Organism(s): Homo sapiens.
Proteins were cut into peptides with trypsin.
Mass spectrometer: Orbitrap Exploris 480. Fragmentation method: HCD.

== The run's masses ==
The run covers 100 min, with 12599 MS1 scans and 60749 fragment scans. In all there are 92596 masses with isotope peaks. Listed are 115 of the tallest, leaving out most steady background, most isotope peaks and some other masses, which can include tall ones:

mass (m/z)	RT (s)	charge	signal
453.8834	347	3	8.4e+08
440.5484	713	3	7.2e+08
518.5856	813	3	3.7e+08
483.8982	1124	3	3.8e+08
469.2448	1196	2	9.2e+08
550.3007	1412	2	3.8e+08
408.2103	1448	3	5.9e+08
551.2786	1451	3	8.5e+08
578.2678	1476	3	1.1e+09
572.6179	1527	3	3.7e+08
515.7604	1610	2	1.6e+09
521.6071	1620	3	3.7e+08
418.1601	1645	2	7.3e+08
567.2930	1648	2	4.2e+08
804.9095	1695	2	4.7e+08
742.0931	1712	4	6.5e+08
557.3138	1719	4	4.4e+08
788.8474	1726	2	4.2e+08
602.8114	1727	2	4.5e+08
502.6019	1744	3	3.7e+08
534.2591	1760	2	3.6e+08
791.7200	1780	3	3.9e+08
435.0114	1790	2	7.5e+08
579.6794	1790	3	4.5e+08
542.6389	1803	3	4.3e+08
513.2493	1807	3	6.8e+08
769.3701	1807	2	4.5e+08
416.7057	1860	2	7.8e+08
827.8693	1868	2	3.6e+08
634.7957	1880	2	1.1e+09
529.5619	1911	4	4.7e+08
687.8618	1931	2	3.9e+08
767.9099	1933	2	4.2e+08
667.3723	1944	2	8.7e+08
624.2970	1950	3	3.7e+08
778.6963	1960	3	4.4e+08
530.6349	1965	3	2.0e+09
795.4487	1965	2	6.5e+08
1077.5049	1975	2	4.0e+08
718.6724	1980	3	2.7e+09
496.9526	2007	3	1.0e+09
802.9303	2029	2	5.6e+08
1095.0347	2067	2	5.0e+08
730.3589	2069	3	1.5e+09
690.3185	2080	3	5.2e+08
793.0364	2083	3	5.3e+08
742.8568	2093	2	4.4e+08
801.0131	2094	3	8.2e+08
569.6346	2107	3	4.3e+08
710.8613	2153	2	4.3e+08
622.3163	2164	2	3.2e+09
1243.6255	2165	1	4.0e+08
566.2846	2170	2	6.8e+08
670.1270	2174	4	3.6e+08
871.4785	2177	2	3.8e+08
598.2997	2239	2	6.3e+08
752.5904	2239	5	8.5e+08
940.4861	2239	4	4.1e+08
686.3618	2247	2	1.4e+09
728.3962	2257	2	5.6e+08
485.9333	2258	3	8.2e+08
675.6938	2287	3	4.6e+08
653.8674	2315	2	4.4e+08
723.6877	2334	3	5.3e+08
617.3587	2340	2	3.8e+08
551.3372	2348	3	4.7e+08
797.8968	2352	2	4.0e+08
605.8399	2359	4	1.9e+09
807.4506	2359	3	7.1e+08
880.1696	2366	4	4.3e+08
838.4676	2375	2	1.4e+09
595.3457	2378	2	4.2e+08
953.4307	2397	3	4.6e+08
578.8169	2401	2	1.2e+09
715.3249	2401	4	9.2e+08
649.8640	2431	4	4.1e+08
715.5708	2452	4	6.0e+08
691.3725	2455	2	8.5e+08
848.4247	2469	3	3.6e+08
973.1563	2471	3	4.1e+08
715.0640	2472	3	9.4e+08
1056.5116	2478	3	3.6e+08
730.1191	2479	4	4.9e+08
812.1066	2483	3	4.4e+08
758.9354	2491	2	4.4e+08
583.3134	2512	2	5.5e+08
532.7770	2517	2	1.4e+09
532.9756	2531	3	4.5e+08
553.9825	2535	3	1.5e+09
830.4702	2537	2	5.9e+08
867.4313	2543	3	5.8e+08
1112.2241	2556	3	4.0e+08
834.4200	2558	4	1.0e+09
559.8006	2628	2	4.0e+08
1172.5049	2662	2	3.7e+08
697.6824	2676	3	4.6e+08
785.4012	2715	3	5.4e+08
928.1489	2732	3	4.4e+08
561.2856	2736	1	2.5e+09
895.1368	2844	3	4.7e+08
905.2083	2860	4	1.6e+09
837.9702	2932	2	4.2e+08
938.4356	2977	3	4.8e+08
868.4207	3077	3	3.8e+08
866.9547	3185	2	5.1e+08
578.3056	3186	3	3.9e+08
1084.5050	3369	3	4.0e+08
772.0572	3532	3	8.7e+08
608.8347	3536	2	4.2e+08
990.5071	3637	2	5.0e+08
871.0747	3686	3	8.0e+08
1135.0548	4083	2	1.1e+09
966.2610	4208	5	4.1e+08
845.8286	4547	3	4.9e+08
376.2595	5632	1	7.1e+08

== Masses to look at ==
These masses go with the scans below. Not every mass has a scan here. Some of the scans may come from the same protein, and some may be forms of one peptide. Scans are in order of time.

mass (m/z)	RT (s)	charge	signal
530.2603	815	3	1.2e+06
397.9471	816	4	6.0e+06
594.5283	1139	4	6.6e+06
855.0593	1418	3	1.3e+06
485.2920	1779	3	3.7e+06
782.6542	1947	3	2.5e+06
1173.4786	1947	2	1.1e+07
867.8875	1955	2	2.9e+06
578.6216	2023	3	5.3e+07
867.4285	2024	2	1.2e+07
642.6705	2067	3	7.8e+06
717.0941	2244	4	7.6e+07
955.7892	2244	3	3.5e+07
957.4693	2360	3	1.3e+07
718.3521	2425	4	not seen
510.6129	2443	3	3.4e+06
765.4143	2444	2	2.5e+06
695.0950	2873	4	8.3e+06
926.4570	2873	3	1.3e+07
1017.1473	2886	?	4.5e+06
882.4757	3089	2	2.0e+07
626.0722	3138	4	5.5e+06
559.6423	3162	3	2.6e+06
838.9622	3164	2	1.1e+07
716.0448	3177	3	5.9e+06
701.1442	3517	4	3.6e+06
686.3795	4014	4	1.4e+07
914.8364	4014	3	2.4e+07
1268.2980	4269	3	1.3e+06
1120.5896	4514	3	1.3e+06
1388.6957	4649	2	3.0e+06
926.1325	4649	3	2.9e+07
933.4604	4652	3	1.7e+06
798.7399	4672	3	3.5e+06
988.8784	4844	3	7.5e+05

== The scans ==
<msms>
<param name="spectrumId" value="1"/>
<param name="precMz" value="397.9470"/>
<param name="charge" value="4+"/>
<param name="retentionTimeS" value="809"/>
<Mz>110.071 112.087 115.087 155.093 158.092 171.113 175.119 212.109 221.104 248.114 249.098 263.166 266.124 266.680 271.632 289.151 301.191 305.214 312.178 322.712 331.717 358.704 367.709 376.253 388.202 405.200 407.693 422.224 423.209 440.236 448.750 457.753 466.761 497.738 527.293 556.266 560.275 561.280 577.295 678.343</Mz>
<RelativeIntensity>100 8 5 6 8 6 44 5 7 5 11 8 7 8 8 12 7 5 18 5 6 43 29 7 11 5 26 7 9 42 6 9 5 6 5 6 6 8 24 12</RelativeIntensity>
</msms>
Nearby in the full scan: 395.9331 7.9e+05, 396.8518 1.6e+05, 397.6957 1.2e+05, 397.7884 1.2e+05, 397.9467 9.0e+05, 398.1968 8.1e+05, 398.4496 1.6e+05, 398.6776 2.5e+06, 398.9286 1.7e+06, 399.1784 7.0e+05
Annotated peaks:
y1	175.119
y2	312.178
y3	440.236
y4	577.295
y4^2+	289.151
y5	678.343
y6^2+	388.202
b1	376.253
b2^2+	266.680
b4^2+	407.693
y1-NH3	158.092
y3-H2O	422.224
y3-NH3	423.209
y3-NH3^2+	212.109
b3-H3PO4^2+	301.191
b4-H3PO4^2+	358.704
b6-H3PO4^2+	457.753
b6-H2O^2+	497.738
HQ internal	266.124
imm H	110.071
imm R-NH3	112.087
cleaved tag	305.214
Peptide call: [+304.2071]-ARS[+79.9663]DPTHQHR - 99%
Protein: Dual specificity tyrosine-phosphorylation-regulated kinase 1A (DYRK1A, Q13627)

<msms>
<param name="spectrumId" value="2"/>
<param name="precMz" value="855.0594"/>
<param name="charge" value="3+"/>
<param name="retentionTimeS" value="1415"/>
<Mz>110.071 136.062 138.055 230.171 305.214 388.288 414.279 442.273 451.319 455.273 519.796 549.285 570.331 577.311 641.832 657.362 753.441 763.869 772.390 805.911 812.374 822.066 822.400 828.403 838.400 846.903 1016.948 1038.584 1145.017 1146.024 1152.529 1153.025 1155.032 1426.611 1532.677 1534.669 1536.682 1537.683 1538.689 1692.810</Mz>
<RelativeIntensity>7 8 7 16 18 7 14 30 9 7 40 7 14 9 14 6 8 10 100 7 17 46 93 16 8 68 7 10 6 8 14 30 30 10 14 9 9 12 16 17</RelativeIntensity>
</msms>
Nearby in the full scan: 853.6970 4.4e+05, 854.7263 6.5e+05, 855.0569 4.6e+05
Annotated peaks:
y1	451.319
y4	753.441
y5^2+	455.273
y6	1038.584
y6^2+	519.796
y7^2+	577.311
y8^2+	641.832
y10^2+	763.869
b1	442.273
b2	570.331
b3	657.362
b4	772.390
y12-H3PO4	1692.810
y12-H3PO4^2+	846.903
b10-H3PO4	1426.611
a1	414.279
precursor-H3PO4^3+	822.066
imm H	110.071
cleaved tag	305.214
precursor-H3PO4^3+ iso1	822.400
Peptide call: [+304.2071]-HQSDPS[+79.9663]EDEDERSSQK[+304.2071] isolated at M+1 - 99%
Protein: Serine/threonine-protein kinase Sgk3 (SGK3, Q96BR1)

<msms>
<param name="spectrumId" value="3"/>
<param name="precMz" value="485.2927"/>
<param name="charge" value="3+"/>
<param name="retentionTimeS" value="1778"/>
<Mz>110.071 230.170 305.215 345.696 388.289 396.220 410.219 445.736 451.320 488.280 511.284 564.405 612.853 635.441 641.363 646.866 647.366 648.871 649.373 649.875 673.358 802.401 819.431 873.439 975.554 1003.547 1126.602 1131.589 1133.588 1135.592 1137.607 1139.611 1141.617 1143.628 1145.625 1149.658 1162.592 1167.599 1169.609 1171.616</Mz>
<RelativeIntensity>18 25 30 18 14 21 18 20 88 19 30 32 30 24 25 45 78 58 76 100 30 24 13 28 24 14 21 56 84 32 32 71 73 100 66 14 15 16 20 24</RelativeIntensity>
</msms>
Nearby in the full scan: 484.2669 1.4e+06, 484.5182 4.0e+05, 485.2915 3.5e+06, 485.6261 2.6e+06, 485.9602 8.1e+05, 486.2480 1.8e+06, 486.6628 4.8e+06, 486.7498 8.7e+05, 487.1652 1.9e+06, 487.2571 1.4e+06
Annotated peaks:
y1	451.320
y2	564.405
y3	635.441
b3^2+	345.696
b4	819.431
b4^2+	410.219
b5^2+	445.736
b6	1003.547
b3-NH3	673.358
b4-NH3	802.401
b5-NH3	873.439
a6	975.554
cleaved tag	305.215
Peptide call: [+304.2071]-NRDEAIK[+304.2071] - 99%
Protein: Myosin-9 (MYH9, P35579)

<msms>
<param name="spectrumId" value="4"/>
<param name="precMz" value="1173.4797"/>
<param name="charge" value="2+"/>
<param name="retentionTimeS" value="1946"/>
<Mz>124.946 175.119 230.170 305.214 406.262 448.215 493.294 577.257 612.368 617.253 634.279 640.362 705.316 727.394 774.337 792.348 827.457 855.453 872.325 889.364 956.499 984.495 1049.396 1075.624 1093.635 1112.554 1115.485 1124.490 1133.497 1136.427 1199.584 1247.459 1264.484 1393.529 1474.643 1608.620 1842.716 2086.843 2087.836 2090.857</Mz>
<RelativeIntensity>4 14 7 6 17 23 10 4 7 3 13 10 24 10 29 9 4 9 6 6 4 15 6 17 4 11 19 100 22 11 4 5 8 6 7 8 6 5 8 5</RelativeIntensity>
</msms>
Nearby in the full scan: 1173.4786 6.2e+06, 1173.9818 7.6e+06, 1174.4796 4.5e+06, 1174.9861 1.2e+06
Annotated peaks:
y1	175.119
y4	448.215
y5	577.257
y6	634.279
y7	705.316
b1	406.262
b2	493.294
b3	640.362
b4	727.394
b5	855.453
b6	984.495
b7	1112.554
b8	1199.584
b10	1474.643
y6-NH3	617.253
y8-H3PO4	774.337
y9-H3PO4	889.364
y10-H3PO4	1049.396
y11-H3PO4	1136.427
y12-H3PO4	1264.484
y13-H3PO4	1393.529
y15-H3PO4	1608.620
y17-H3PO4	1842.716
a3	612.368
a5	827.457
a6	956.499
precursor-H3PO4^2+	1124.490
cleaved tag	305.214
Peptide call: [+304.2071]-TSFSQEQSC[+57.0215]DS[+79.9663]AGEGSER - 99%
Protein: Rho GTPase-activating protein 12 (ARHGAP12, Q8IWW6)

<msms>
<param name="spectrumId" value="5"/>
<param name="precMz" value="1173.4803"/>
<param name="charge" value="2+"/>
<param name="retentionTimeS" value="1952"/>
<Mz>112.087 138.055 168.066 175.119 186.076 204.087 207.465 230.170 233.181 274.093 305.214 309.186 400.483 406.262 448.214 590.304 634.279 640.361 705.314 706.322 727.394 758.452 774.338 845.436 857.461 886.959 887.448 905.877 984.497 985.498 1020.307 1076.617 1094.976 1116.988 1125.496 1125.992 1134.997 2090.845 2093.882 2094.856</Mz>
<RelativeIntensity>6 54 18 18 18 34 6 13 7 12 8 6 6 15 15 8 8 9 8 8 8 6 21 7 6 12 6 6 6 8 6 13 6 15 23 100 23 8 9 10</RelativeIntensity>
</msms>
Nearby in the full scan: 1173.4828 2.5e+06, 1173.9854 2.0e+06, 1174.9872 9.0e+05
The same precursor as scan 4 and at about the same time. The peaks in common include that scan's b1, b3, b4, b6, y1, y4, y6 and y7.
Annotated peaks:
y1	175.119
y4	448.214
y6	634.279
y7	705.314
b1	406.262
b3	640.361
b4	727.394
b6	984.497
y8-H3PO4	774.338
imm R-NH3	112.087
cleaved tag	305.214
Peptide call: [+304.2071]-TSFSQEQSC[+57.0215]DS[+79.9663]AGEGSER - 95%
Protein: Rho GTPase-activating protein 12 (ARHGAP12, Q8IWW6)

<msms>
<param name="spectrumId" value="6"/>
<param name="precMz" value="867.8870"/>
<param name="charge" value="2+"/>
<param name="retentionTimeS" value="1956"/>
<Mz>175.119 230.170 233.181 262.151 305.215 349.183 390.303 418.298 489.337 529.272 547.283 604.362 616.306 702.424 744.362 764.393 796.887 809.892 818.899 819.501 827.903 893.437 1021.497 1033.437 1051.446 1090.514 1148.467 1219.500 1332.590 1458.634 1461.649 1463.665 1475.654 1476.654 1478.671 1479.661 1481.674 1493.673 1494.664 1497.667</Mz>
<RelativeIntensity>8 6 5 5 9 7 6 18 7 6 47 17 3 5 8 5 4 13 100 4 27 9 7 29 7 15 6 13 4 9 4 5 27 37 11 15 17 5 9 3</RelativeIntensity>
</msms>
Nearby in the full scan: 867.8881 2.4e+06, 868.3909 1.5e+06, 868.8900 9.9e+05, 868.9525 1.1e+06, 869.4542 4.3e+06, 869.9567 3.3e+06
Annotated peaks:
y1	175.119
y2	262.151
y3	349.183
y5	547.283
b1	418.298
b2	489.337
b3	604.362
b4	764.393
b5	893.437
b6	1021.497
y5-H2O	529.272
y6-H3PO4	616.306
y7-H3PO4	744.362
y9-H3PO4	1033.437
y10-H3PO4	1148.467
y11-H3PO4	1219.500
b7-H3PO4	1090.514
a1	390.303
precursor-H3PO4^2+	818.899
cleaved tag	305.215
Peptide call: [+304.2071]-LADC[+57.0215]EQS[+79.9663]PTSSR - 99%
Protein: Cadherin EGF LAG seven-pass G-type receptor 1 (CELSR1, Q9NYQ6)

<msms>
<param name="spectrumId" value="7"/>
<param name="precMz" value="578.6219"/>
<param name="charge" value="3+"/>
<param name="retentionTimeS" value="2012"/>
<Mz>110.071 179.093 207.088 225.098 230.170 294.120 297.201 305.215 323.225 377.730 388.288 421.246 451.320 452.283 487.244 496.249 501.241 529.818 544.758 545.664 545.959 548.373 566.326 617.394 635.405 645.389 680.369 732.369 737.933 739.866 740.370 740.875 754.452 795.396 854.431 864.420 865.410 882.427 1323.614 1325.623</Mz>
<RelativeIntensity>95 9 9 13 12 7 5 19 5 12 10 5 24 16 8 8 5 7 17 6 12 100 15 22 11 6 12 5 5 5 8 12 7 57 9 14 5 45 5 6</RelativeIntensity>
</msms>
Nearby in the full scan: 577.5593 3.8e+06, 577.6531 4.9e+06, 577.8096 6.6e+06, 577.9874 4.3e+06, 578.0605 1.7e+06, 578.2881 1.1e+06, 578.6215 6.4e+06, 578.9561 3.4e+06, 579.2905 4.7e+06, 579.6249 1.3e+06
Annotated peaks:
y1	451.320
y2	548.373
b1	452.283
b2	566.326
b3	680.369
b4	795.396
b5	882.427
y3-H3PO4	617.394
y4-H3PO4	754.452
y4-H3PO4^2+	377.730
y5-H3PO4^2+	421.246
b5-H2O	864.420
b6-H2O^2+	501.241
b7-H3PO4^2+	544.758
a5	854.431
precursor-H3PO4^3+	545.959
SH-H2O internal	207.088
SH internal	225.098
imm H	110.071
cleaved tag	305.215
Peptide call: [+304.2071]-FNNDSHS[+79.9663]PK[+304.2071] - 98%
Protein: Rho GTPase-activating protein 12 (ARHGAP12, Q8IWW6)

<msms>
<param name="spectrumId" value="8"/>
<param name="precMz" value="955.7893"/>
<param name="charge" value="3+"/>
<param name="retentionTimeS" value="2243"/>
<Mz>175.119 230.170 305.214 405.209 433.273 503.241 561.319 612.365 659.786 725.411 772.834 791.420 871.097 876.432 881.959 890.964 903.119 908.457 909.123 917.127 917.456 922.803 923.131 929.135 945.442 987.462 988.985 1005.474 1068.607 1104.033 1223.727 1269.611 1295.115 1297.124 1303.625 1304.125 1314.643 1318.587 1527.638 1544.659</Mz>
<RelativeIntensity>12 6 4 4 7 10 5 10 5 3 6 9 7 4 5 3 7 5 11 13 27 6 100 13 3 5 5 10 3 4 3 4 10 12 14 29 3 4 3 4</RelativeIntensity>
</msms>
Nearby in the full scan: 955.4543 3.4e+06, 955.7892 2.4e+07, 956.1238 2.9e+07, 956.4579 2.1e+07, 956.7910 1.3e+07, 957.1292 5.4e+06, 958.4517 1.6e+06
Annotated peaks:
y1	175.119
y3	405.209
y6	876.432
y7	1005.474
y7^2+	503.241
b1	433.273
b4	791.420
b5	1223.727
b5^2+	612.365
b7^2+	725.411
y7-H2O	987.462
y10-H3PO4^2+	659.786
y12-H3PO4	1544.659
y12-H3PO4^2+	772.834
y13-H3PO4^2+	988.985
b10-H3PO4^2+	881.959
b13-H3PO4^2+	1104.033
precursor-H3PO4^3+	923.131
cleaved tag	305.214
Peptide call: [+304.2071]-QQTEK[+304.2071]PES[+79.9663]EDEWERTER - 99%
Protein: Pre-mRNA-splicing factor ATP-dependent RNA helicase DHX16 (DHX16, O60231)

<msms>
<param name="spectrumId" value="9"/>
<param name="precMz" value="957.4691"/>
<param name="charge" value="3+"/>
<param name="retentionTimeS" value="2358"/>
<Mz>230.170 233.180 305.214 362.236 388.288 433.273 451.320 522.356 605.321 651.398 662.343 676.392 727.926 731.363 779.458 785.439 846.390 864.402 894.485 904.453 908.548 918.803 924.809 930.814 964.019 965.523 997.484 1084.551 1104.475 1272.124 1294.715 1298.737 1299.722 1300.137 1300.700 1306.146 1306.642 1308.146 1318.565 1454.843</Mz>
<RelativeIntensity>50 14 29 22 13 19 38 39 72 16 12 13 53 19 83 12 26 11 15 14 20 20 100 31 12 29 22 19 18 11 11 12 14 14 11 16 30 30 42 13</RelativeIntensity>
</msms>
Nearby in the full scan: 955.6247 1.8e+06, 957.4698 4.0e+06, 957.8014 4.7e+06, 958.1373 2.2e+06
Annotated peaks:
y1	451.320
y2	522.356
y3	651.398
y5	779.458
y6	894.485
y7	965.523
y9	1454.843
y9^2+	727.926
y10^2+	785.439
y13^2+	964.019
b1	362.236
b2	433.273
b4	605.321
b5	662.343
y16-H3PO4^2+	1084.551
b6-H3PO4	731.363
b7-H3PO4	846.390
b9-H3PO4	1104.475
b11-H3PO4	1318.565
b13-H3PO4^2+	904.453
b15-H3PO4^2+	997.484
precursor-H3PO4^3+	924.809
DGK[+304.2071]A internal	676.392
cleaved tag	305.214
Peptide call: [+304.2071]-GAGDGS[+79.9663]DEEVDGK[+304.2071]ADGAEAK[+304.2071] - 99%
Protein: Myosin-9 (MYH9, P35579)

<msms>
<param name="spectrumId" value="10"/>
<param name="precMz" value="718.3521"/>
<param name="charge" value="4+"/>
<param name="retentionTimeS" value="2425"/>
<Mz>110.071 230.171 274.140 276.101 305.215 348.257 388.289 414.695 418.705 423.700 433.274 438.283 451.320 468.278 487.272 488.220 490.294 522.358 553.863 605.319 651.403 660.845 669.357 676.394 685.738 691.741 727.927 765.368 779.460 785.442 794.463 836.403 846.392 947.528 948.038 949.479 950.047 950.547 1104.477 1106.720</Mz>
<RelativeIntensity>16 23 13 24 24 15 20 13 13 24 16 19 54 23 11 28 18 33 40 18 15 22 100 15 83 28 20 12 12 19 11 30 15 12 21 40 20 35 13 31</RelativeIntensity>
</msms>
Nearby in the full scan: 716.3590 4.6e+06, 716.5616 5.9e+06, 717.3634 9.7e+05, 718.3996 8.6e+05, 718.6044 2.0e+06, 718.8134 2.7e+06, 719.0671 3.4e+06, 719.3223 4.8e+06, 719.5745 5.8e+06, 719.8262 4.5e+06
Same neutral mass as scan 9, in a different charge state. Recurring here: scan 9's b2, b4, y1, y2, y3, y5, y9^2+ and y10^2+.
Annotated peaks:
y1	451.320
y2	522.358
y3	651.403
y5	779.460
y9^2+	727.927
y10^2+	785.442
b2	433.274
b3	490.294
b4	605.319
b7-H3PO4	846.392
b9-H3PO4	1104.477
DGK[+304.2071]A internal	676.394
cleaved tag	305.215
Peptide call: [+304.2071]-GAGDGS[+79.9663]DEEVDGK[+304.2071]ADGAEAK[+304.2071] - 99%
Protein: Myosin-9 (MYH9, P35579)

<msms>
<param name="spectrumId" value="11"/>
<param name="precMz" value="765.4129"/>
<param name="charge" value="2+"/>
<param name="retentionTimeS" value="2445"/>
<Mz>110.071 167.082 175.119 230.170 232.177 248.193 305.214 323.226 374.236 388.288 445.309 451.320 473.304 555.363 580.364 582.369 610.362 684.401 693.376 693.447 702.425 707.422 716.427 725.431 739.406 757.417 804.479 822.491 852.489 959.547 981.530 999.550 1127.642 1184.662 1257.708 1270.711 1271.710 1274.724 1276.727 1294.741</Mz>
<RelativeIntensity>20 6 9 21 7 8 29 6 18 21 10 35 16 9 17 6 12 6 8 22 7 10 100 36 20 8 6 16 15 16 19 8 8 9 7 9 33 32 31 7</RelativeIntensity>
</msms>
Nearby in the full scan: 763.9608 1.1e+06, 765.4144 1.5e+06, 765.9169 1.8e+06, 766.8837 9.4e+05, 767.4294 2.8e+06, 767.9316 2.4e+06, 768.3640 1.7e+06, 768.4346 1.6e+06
Annotated peaks:
y1	451.320
y2	580.364
y3	693.447
y4	822.491
y5	959.547
y4-H2O	804.479
b2-H3PO4	473.304
b3-H3PO4	610.362
b4-H3PO4	739.406
b5-H3PO4	852.489
b6-H3PO4	981.530
precursor-H3PO4^2+	716.427
imm H	110.071
cleaved tag	305.214
Peptide call: [+304.2071]-S[+79.9663]VHELEK[+304.2071] - 99%
Protein: Myosin-9 (MYH9, P35579)

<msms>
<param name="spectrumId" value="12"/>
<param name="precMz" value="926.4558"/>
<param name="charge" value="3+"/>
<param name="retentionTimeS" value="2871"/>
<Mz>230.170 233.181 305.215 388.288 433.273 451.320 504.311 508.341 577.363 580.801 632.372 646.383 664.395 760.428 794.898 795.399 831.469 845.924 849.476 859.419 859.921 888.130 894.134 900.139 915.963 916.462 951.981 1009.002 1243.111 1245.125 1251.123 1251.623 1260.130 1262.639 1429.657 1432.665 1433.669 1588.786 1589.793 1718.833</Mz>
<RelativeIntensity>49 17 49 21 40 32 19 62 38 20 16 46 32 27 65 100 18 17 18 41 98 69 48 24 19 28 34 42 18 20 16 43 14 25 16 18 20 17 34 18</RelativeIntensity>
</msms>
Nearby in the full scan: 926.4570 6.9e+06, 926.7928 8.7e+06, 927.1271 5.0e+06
Annotated peaks:
y1	451.320
y2	508.341
b1	433.273
b2	504.311
b3	632.372
b4	760.428
b7^2+	580.801
b11	1588.786
b11^2+	794.898
b12^2+	859.419
b13^2+	915.963
y3-H3PO4	577.363
y4-H3PO4	664.395
y6-H3PO4	849.476
cleaved tag	305.215
b11^2+ iso1	795.399
b13^2+ iso1	916.462
Peptide call: [+304.2071]-QAQQERDELADEIANSS[+79.9663]GK[+304.2071] - 95%
Protein: Myosin-9 (MYH9, P35579)

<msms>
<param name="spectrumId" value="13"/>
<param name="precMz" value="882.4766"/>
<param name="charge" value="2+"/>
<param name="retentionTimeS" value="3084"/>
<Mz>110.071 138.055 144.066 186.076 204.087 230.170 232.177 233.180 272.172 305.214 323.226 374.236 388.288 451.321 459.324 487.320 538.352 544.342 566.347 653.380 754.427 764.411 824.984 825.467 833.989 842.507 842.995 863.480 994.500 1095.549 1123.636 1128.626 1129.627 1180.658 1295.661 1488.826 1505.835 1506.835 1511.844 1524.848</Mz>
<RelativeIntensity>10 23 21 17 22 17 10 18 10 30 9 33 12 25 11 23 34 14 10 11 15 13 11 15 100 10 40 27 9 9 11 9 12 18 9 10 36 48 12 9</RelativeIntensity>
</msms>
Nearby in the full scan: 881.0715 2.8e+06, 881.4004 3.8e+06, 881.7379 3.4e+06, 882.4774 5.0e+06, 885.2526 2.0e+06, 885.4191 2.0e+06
Annotated peaks:
y2	538.352
y3	653.380
y4	754.427
y5	825.467
b2-H3PO4	487.320
b3-H3PO4	544.342
b9-H3PO4	1128.626
cleaved tag	305.214
Peptide call: [+304.2071]-S[+79.9663]LGPSLATDK[+304.2071]S - 99%
Protein: Thioredoxin-related transmembrane protein 1 (TMX1, Q9H3N1)

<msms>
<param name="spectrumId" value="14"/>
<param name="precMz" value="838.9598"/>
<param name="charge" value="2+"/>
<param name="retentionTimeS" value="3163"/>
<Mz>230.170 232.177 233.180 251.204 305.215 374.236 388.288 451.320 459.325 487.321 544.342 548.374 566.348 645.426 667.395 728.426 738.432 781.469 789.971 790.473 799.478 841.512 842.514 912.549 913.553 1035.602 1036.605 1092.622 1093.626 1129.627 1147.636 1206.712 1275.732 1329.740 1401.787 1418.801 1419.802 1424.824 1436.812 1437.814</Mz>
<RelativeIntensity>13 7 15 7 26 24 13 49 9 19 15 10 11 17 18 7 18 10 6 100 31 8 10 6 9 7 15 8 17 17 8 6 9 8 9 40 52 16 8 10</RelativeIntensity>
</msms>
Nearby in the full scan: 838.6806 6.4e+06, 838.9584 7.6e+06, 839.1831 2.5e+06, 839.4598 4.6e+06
Relative to scan 13, the neutral mass is about 87.03 Da lighter. Moved by the same mass: scan 13's y2 to 451.320 (y1 here), y3 to 566.348 (y2 here), y4 to 667.395 (y3 here), y5 to 738.432 (y4 here).
Annotated peaks:
y1	451.320
y2	566.348
y3	667.395
y4	738.432
y7	1035.602
y8	1092.622
b2-H3PO4	487.321
b3-H3PO4	544.342
b5-H3PO4	728.426
b6-H3PO4	841.512
b7-H3PO4	912.549
precursor-H3PO4^2+	789.971
cleaved tag	305.215
Peptide call: [+304.2071]-S[+79.9663]LGPSLATDK[+304.2071] - 99%
Protein: Thioredoxin-related transmembrane protein 1 (TMX1, Q9H3N1)

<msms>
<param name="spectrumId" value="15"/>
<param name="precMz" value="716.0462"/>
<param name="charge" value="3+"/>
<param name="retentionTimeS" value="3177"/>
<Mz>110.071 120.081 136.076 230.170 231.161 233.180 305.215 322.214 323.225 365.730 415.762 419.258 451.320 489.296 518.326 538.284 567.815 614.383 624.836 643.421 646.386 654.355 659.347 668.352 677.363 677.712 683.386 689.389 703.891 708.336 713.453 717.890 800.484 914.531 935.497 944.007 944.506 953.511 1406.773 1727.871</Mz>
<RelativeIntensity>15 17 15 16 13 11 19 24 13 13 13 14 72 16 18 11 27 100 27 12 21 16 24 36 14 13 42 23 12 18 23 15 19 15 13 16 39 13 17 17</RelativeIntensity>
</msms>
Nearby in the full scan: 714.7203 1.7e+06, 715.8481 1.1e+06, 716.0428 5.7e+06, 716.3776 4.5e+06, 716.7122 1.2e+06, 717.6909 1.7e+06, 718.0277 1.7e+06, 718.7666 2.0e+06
Annotated peaks:
y1	451.320
y2	614.383
y3	713.453
y4	800.484
y5	914.531
b1^2+	231.161
b3-H3PO4	643.421
b3-H3PO4^2+	322.214
b4-H3PO4^2+	365.730
b7-H3PO4^2+	567.815
b8-H3PO4^2+	624.836
b9-H3PO4^2+	668.352
b9-H2O^2+	708.336
b10-H3PO4^2+	717.890
precursor-H3PO4^3+	683.386
imm F	120.081
imm Y	136.076
cleaved tag	305.215
Peptide call: [+304.2071]-RLS[+79.9663]SQFENSVYK[+304.2071] - 95%; or [+304.2071]-RLSS[+79.9663]QFENSVYK[+304.2071] - 5%
The fragments leave the site open.
Protein: MORC family CW-type zinc finger protein 3 (MORC3, Q14149)

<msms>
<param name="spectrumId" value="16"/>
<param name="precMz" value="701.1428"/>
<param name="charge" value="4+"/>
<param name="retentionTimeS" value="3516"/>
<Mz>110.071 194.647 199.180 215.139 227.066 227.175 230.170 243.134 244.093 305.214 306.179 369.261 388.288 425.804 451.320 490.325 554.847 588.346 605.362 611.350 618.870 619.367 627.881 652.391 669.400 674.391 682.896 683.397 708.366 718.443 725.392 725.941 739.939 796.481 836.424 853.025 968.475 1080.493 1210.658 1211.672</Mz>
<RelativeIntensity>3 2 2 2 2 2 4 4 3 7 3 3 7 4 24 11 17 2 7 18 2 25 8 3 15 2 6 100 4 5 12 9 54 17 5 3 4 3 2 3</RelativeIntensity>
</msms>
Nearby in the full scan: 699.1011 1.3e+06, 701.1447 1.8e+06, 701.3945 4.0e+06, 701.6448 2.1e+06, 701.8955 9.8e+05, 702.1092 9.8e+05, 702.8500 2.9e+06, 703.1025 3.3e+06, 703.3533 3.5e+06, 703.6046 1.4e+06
Annotated peaks:
y1	451.320
y2	611.350
y2^2+	306.179
y3	725.392
y5	968.475
b1^2+	369.261
b2^2+	425.804
b3^2+	490.325
b4^2+	554.847
b5^2+	619.367
b6^2+	683.397
b7^2+	739.939
b8^2+	796.481
b9^2+	853.025
y3-NH3	708.366
y4-NH3	836.424
y6-NH3	1080.493
b6-H2O^2+	674.391
II-CO internal	199.180
LE-CO internal	215.139
II internal	227.175
LE internal	243.134
DQ internal	244.093
cleaved tag	305.214
Peptide call: [+304.2071]-K[+304.2071]LEEEQIILEDQNC[+57.0215]K[+304.2071] - 99%
Protein: Myosin-9 (MYH9, P35579)

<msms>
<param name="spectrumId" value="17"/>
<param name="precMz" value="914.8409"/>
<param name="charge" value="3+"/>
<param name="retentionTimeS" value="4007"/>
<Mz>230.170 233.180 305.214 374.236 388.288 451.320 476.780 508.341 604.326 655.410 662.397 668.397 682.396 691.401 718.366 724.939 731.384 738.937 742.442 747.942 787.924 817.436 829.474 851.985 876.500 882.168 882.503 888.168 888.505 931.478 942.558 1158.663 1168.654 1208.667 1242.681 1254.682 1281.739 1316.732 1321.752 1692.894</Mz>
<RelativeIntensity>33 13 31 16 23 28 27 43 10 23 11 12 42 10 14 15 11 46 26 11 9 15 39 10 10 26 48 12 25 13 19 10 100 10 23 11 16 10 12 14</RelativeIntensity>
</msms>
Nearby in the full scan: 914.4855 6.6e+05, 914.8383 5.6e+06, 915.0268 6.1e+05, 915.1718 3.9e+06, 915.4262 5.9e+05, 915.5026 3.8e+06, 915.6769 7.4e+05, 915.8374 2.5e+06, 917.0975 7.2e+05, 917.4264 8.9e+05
Annotated peaks:
y1	451.320
y2	508.341
y3	655.410
y4	742.442
y5	829.474
y6	942.558
y8	1168.654
y9	1281.739
b7^2+	731.384
b8^2+	787.924
b3-H3PO4	604.326
b4-H3PO4	718.366
b5-H3PO4	817.436
b6-H3PO4	931.478
b7-H3PO4^2+	682.396
b8-H3PO4^2+	738.937
b10-H3PO4^2+	851.985
precursor-H3PO4^3+	882.168
cleaved tag	305.214
precursor-H3PO4^3+ iso1	882.503
Peptide call: [+304.2071]-S[+79.9663]TENVNK[+304.2071]LPELSSFGK[+304.2071] - 85%
Protein: Rho GTPase-activating protein 12 (ARHGAP12, Q8IWW6)

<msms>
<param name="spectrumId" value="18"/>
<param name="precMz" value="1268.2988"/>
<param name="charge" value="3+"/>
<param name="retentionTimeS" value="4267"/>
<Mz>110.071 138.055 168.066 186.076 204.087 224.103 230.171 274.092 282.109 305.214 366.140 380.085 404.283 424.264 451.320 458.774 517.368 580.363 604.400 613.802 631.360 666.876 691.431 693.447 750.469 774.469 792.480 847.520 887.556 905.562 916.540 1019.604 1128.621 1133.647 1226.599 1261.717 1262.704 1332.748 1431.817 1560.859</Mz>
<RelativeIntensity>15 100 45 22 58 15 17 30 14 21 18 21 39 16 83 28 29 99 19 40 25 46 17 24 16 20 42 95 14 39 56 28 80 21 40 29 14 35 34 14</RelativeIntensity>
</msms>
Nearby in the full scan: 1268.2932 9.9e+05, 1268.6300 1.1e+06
Annotated peaks:
y1	451.320
y2	580.363
y3	693.447
y4	750.469
y5	847.520
y5^2+	424.264
y8	1226.599
y8^2+	613.802
b1	404.283
b2	517.368
b3	604.400
b4	691.431
b5	792.480
b6	905.562
b7	1019.604
b8	1133.647
b9	1261.717
b10	1332.748
b11	1431.817
b12	1560.859
y6-H3PO4	916.540
y6-H3PO4^2+	458.774
y8-H3PO4	1128.621
b5-H2O	774.469
b6-H2O	887.556
PDS[+79.9663] internal	380.085
cleaved tag	305.214
Peptide call: [+304.2071]-VLSSTINNQAVETDEGIEEEIPDS[+79.9663]PGIEK[+304.2071] isolated at M+1 - 99%
Protein: Rho GTPase-activating protein 12 (ARHGAP12, Q8IWW6)

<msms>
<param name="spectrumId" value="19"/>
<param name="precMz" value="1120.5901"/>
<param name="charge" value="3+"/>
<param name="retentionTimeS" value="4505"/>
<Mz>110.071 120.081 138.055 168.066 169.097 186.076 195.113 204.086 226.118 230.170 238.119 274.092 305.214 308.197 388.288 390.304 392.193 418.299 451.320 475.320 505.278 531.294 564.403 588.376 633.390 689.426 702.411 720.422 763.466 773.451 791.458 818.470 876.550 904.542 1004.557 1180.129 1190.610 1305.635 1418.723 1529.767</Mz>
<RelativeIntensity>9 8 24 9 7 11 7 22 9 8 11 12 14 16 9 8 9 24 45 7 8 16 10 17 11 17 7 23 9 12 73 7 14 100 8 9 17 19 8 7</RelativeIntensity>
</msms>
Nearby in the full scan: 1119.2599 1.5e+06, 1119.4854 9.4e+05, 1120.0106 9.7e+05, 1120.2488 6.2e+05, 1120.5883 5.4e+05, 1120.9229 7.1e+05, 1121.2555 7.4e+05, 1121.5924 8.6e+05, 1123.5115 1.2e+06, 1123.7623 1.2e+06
Annotated peaks:
y1	451.320
y2	588.376
y3	689.426
y4	818.470
y5	1004.557
y7	1190.610
y8	1305.635
y9	1418.723
b1	418.299
b3	633.390
b4	720.422
b5	791.458
b6	904.542
y10-NH3	1529.767
b4-H2O	702.411
b5-H2O	773.451
a1	390.304
a5	763.466
a6	876.550
PA internal	169.097
PP internal	195.113
LPP internal	308.197
imm H	110.071
cleaved tag	305.214
Peptide call: [+304.2071]-ISQSALPPLPGS[+79.9663]PAIQIN[+0.9840]GEWETHK[+304.2071] - 90%
Protein: Rho GTPase-activating protein 12 (ARHGAP12, Q8IWW6)

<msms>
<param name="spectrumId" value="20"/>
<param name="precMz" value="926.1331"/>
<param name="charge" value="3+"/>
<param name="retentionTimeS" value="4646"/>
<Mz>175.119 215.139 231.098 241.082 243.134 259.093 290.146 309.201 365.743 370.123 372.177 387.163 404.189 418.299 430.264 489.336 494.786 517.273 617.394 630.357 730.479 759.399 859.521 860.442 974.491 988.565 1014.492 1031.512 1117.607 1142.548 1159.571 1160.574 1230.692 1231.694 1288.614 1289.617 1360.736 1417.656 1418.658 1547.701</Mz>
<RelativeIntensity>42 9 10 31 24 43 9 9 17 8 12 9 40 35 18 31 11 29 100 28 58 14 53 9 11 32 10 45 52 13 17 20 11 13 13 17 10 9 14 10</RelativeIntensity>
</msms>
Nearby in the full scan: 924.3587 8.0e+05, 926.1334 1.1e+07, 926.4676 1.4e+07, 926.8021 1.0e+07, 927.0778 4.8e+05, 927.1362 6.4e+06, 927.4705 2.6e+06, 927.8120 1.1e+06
Annotated peaks:
y1	175.119
y2	290.146
y3	404.189
y4	517.273
y5	630.357
y6	759.399
y7	860.442
y8	974.491
y9	1031.512
y10	1159.571
y11	1288.614
y12	1417.656
b1	418.299
b2	489.336
b3	617.394
b4	730.479
b5	859.521
b6	988.565
b7	1117.607
b8	1230.692
y3-NH3	387.163
y9-NH3	1014.492
y10-NH3	1142.548
LE-CO internal	215.139
TE internal	231.098
EE-H2O internal	241.082
LE internal	243.134
EE internal	259.093
LEE internal	372.177
y10 iso1	1160.574
b8 iso1	1231.694
y11 iso1	1289.617
y12 iso1	1418.658
Peptide call: [+304.2071]-IAQLEEELEEEQGNTELINDR - 99%
Protein: Myosin-9 (MYH9, P35579)

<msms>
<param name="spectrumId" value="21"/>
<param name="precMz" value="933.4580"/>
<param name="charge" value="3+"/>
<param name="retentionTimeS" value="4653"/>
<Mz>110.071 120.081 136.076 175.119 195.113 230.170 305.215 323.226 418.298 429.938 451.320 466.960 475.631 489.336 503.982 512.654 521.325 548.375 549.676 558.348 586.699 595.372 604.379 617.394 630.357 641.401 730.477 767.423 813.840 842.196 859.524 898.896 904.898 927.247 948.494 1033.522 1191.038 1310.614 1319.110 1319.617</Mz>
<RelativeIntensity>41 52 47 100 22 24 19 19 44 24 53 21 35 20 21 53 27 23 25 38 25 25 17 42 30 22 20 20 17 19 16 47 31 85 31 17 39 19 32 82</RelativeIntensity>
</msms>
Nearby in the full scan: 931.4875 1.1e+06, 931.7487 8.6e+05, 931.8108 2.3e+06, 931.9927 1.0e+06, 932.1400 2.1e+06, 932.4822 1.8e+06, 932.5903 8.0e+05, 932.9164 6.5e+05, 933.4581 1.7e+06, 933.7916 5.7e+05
Annotated peaks:
y1	175.119
y5	630.357
y20^2+	1191.038
b1	418.298
b2	489.336
b3	617.394
b4	730.477
b5	859.524
cleaved tag	305.215
Peptide call: [+304.2071]-IAQLEEELEEEQGNTELINDR, carrying a sodium ion in place of a proton (+21.982 Da) at an undetermined site - 40%
Protein: Myosin-9 (MYH9, P35579), if the peptide is right

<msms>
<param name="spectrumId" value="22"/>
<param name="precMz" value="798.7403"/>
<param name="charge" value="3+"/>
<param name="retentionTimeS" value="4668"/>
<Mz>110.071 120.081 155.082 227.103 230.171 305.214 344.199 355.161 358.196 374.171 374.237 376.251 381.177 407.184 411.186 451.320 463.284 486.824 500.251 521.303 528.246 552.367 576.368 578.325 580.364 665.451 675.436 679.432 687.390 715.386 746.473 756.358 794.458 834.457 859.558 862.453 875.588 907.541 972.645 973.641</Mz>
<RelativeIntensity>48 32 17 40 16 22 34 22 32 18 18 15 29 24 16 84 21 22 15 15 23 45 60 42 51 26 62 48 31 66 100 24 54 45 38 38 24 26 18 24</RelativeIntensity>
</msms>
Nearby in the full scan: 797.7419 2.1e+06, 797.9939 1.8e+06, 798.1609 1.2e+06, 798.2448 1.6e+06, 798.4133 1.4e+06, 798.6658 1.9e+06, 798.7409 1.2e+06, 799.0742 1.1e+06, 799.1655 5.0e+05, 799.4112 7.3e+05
Annotated peaks:
y1	451.320
y2	580.364
y3	679.432
y4	794.458
y5	907.541
b4^2+	407.184
b2-H3PO4	521.303
b3-H3PO4	578.325
b4-H3PO4	715.386
b4-H3PO4^2+	358.196
b5-H3PO4	862.453
PG internal	155.082
PE internal	227.103
PEF internal	374.171
PGPE internal	381.177
PGPEF internal	528.246
imm H	110.071
imm F	120.081
cleaved tag	305.214
Peptide call: [+304.2071]-S[+79.9663]FGHFPGPEFLDVEK[+304.2071] - 99%
Protein: Rho GTPase-activating protein 12 (ARHGAP12, Q8IWW6)

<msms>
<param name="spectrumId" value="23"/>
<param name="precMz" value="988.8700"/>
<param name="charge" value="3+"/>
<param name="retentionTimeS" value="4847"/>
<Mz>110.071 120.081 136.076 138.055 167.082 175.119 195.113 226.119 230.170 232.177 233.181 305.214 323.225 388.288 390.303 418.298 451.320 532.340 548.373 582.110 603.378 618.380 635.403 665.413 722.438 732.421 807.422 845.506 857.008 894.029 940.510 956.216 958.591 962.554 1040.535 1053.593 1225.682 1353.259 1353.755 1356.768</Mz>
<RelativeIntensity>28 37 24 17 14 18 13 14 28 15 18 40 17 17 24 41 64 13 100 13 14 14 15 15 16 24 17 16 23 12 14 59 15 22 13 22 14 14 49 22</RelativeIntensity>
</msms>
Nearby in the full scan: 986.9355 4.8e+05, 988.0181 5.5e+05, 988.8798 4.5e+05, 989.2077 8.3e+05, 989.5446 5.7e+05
Annotated peaks:
y1	451.320
y2	548.373
y3	635.403
y4	722.438
y7	1053.593
b1	418.298
b2	532.340
b3	603.378
b4	732.421
b5	845.506
b6	958.591
y3-NH3	618.380
b13-H3PO4^2+	857.008
a1	390.303
precursor-H3PO4^3+	956.216
imm F	120.081
cleaved tag	305.214
Peptide call: [+304.2071]-INAELLFRPTALS[+79.9663]TPSFSSPK[+304.2071] - 65%; or [+304.2071]-INAELLFRPT[+79.9663]ALSTPSFSSPK[+304.2071] - 10%; or [+304.2071]-INAELLFRPTALST[+79.9663]PSFSSPK[+304.2071] - 10%
The fragments leave the site open.
Protein: MORC family CW-type zinc finger protein 3 (MORC3, Q14149)

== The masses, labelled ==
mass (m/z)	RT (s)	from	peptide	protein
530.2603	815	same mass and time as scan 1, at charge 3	[+304.2071]-ARS[+79.9663]DPTHQHR	DYRK1A
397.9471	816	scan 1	[+304.2071]-ARS[+79.9663]DPTHQHR	DYRK1A
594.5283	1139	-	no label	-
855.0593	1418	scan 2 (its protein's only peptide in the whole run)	[+304.2071]-HQSDPS[+79.9663]EDEDERSSQK[+304.2071] isolated at M+1	SGK3 (rests on one peptide)
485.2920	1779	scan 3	[+304.2071]-NRDEAIK[+304.2071]	MYH9
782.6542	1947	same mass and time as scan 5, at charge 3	[+304.2071]-TSFSQEQSC[+57.0215]DS[+79.9663]AGEGSER	ARHGAP12
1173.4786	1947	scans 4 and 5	[+304.2071]-TSFSQEQSC[+57.0215]DS[+79.9663]AGEGSER	ARHGAP12
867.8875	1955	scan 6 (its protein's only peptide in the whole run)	[+304.2071]-LADC[+57.0215]EQS[+79.9663]PTSSR	CELSR1 (rests on one peptide)
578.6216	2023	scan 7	[+304.2071]-FNNDSHS[+79.9663]PK[+304.2071]	ARHGAP12
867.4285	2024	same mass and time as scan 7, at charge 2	[+304.2071]-FNNDSHS[+79.9663]PK[+304.2071]	ARHGAP12
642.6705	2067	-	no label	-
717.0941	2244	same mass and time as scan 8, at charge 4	[+304.2071]-QQTEK[+304.2071]PES[+79.9663]EDEWERTER	DHX16
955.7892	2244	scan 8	[+304.2071]-QQTEK[+304.2071]PES[+79.9663]EDEWERTER	DHX16
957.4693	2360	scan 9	[+304.2071]-GAGDGS[+79.9663]DEEVDGK[+304.2071]ADGAEAK[+304.2071]	MYH9
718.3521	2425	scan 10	[+304.2071]-GAGDGS[+79.9663]DEEVDGK[+304.2071]ADGAEAK[+304.2071]	MYH9
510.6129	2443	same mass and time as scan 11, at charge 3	[+304.2071]-S[+79.9663]VHELEK[+304.2071]	MYH9
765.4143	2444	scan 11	[+304.2071]-S[+79.9663]VHELEK[+304.2071]	MYH9
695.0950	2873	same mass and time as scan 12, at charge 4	[+304.2071]-QAQQERDELADEIANSS[+79.9663]GK[+304.2071]	MYH9
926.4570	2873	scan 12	[+304.2071]-QAQQERDELADEIANSS[+79.9663]GK[+304.2071]	MYH9
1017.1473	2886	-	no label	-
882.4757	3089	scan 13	[+304.2071]-S[+79.9663]LGPSLATDK[+304.2071]S	TMX1
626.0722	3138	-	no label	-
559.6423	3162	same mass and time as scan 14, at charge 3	[+304.2071]-S[+79.9663]LGPSLATDK[+304.2071]	TMX1
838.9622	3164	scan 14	[+304.2071]-S[+79.9663]LGPSLATDK[+304.2071]	TMX1
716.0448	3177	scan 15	[+304.2071]-RLS[+79.9663]SQFENSVYK[+304.2071] (site uncertain)	MORC3
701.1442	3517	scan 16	[+304.2071]-K[+304.2071]LEEEQIILEDQNC[+57.0215]K[+304.2071]	MYH9
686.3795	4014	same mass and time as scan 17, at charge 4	[+304.2071]-S[+79.9663]TENVNK[+304.2071]LPELSSFGK[+304.2071]	ARHGAP12
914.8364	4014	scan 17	[+304.2071]-S[+79.9663]TENVNK[+304.2071]LPELSSFGK[+304.2071]	ARHGAP12
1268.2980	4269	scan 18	[+304.2071]-VLSSTINNQAVETDEGIEEEIPDS[+79.9663]PGIEK[+304.2071] isolated at M+1	ARHGAP12
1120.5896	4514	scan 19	[+304.2071]-ISQSALPPLPGS[+79.9663]PAIQIN[+0.9840]GEWETHK[+304.2071]	ARHGAP12
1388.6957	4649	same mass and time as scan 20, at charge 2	[+304.2071]-IAQLEEELEEEQGNTELINDR	MYH9
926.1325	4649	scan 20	[+304.2071]-IAQLEEELEEEQGNTELINDR	MYH9
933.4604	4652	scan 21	[+304.2071]-IAQLEEELEEEQGNTELINDR, carrying a sodium ion in place of a proton (+21.982 Da) at an undetermined site (only a guess)	MYH9, if the peptide is right
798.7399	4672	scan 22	[+304.2071]-S[+79.9663]FGHFPGPEFLDVEK[+304.2071]	ARHGAP12
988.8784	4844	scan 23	[+304.2071]-INAELLFRPTALS[+79.9663]TPSFSSPK[+304.2071] (site uncertain)	MORC3

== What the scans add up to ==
- Scans 3, 9, 10, 11, 12, 16 and 20: 6 peptides of Myosin-9 (MYH9, P35579). These scans cover residues 975-989, 1519-1525, 1632-1638, 1698-1716, 1731-1751 and 1938-1957 of its 1960 residues. Scan 21 may belong here too.
- Scans 4, 5, 7, 17, 18, 19 and 22: 6 peptides of Rho GTPase-activating protein 12 (ARHGAP12, Q8IWW6). These scans cover residues 103-118, 159-167, 176-208, 251-275 and 569-597 of its 846 residues.
- Scans 13 and 14: 2 peptides of Thioredoxin-related transmembrane protein 1 (TMX1, Q9H3N1). These scans cover residues 270-280 of its 280 residues.
- Scans 15 and 23: 2 peptides of MORC family CW-type zinc finger protein 3 (MORC3, Q14149). These scans cover residues 485-505 and 558-569 of its 939 residues.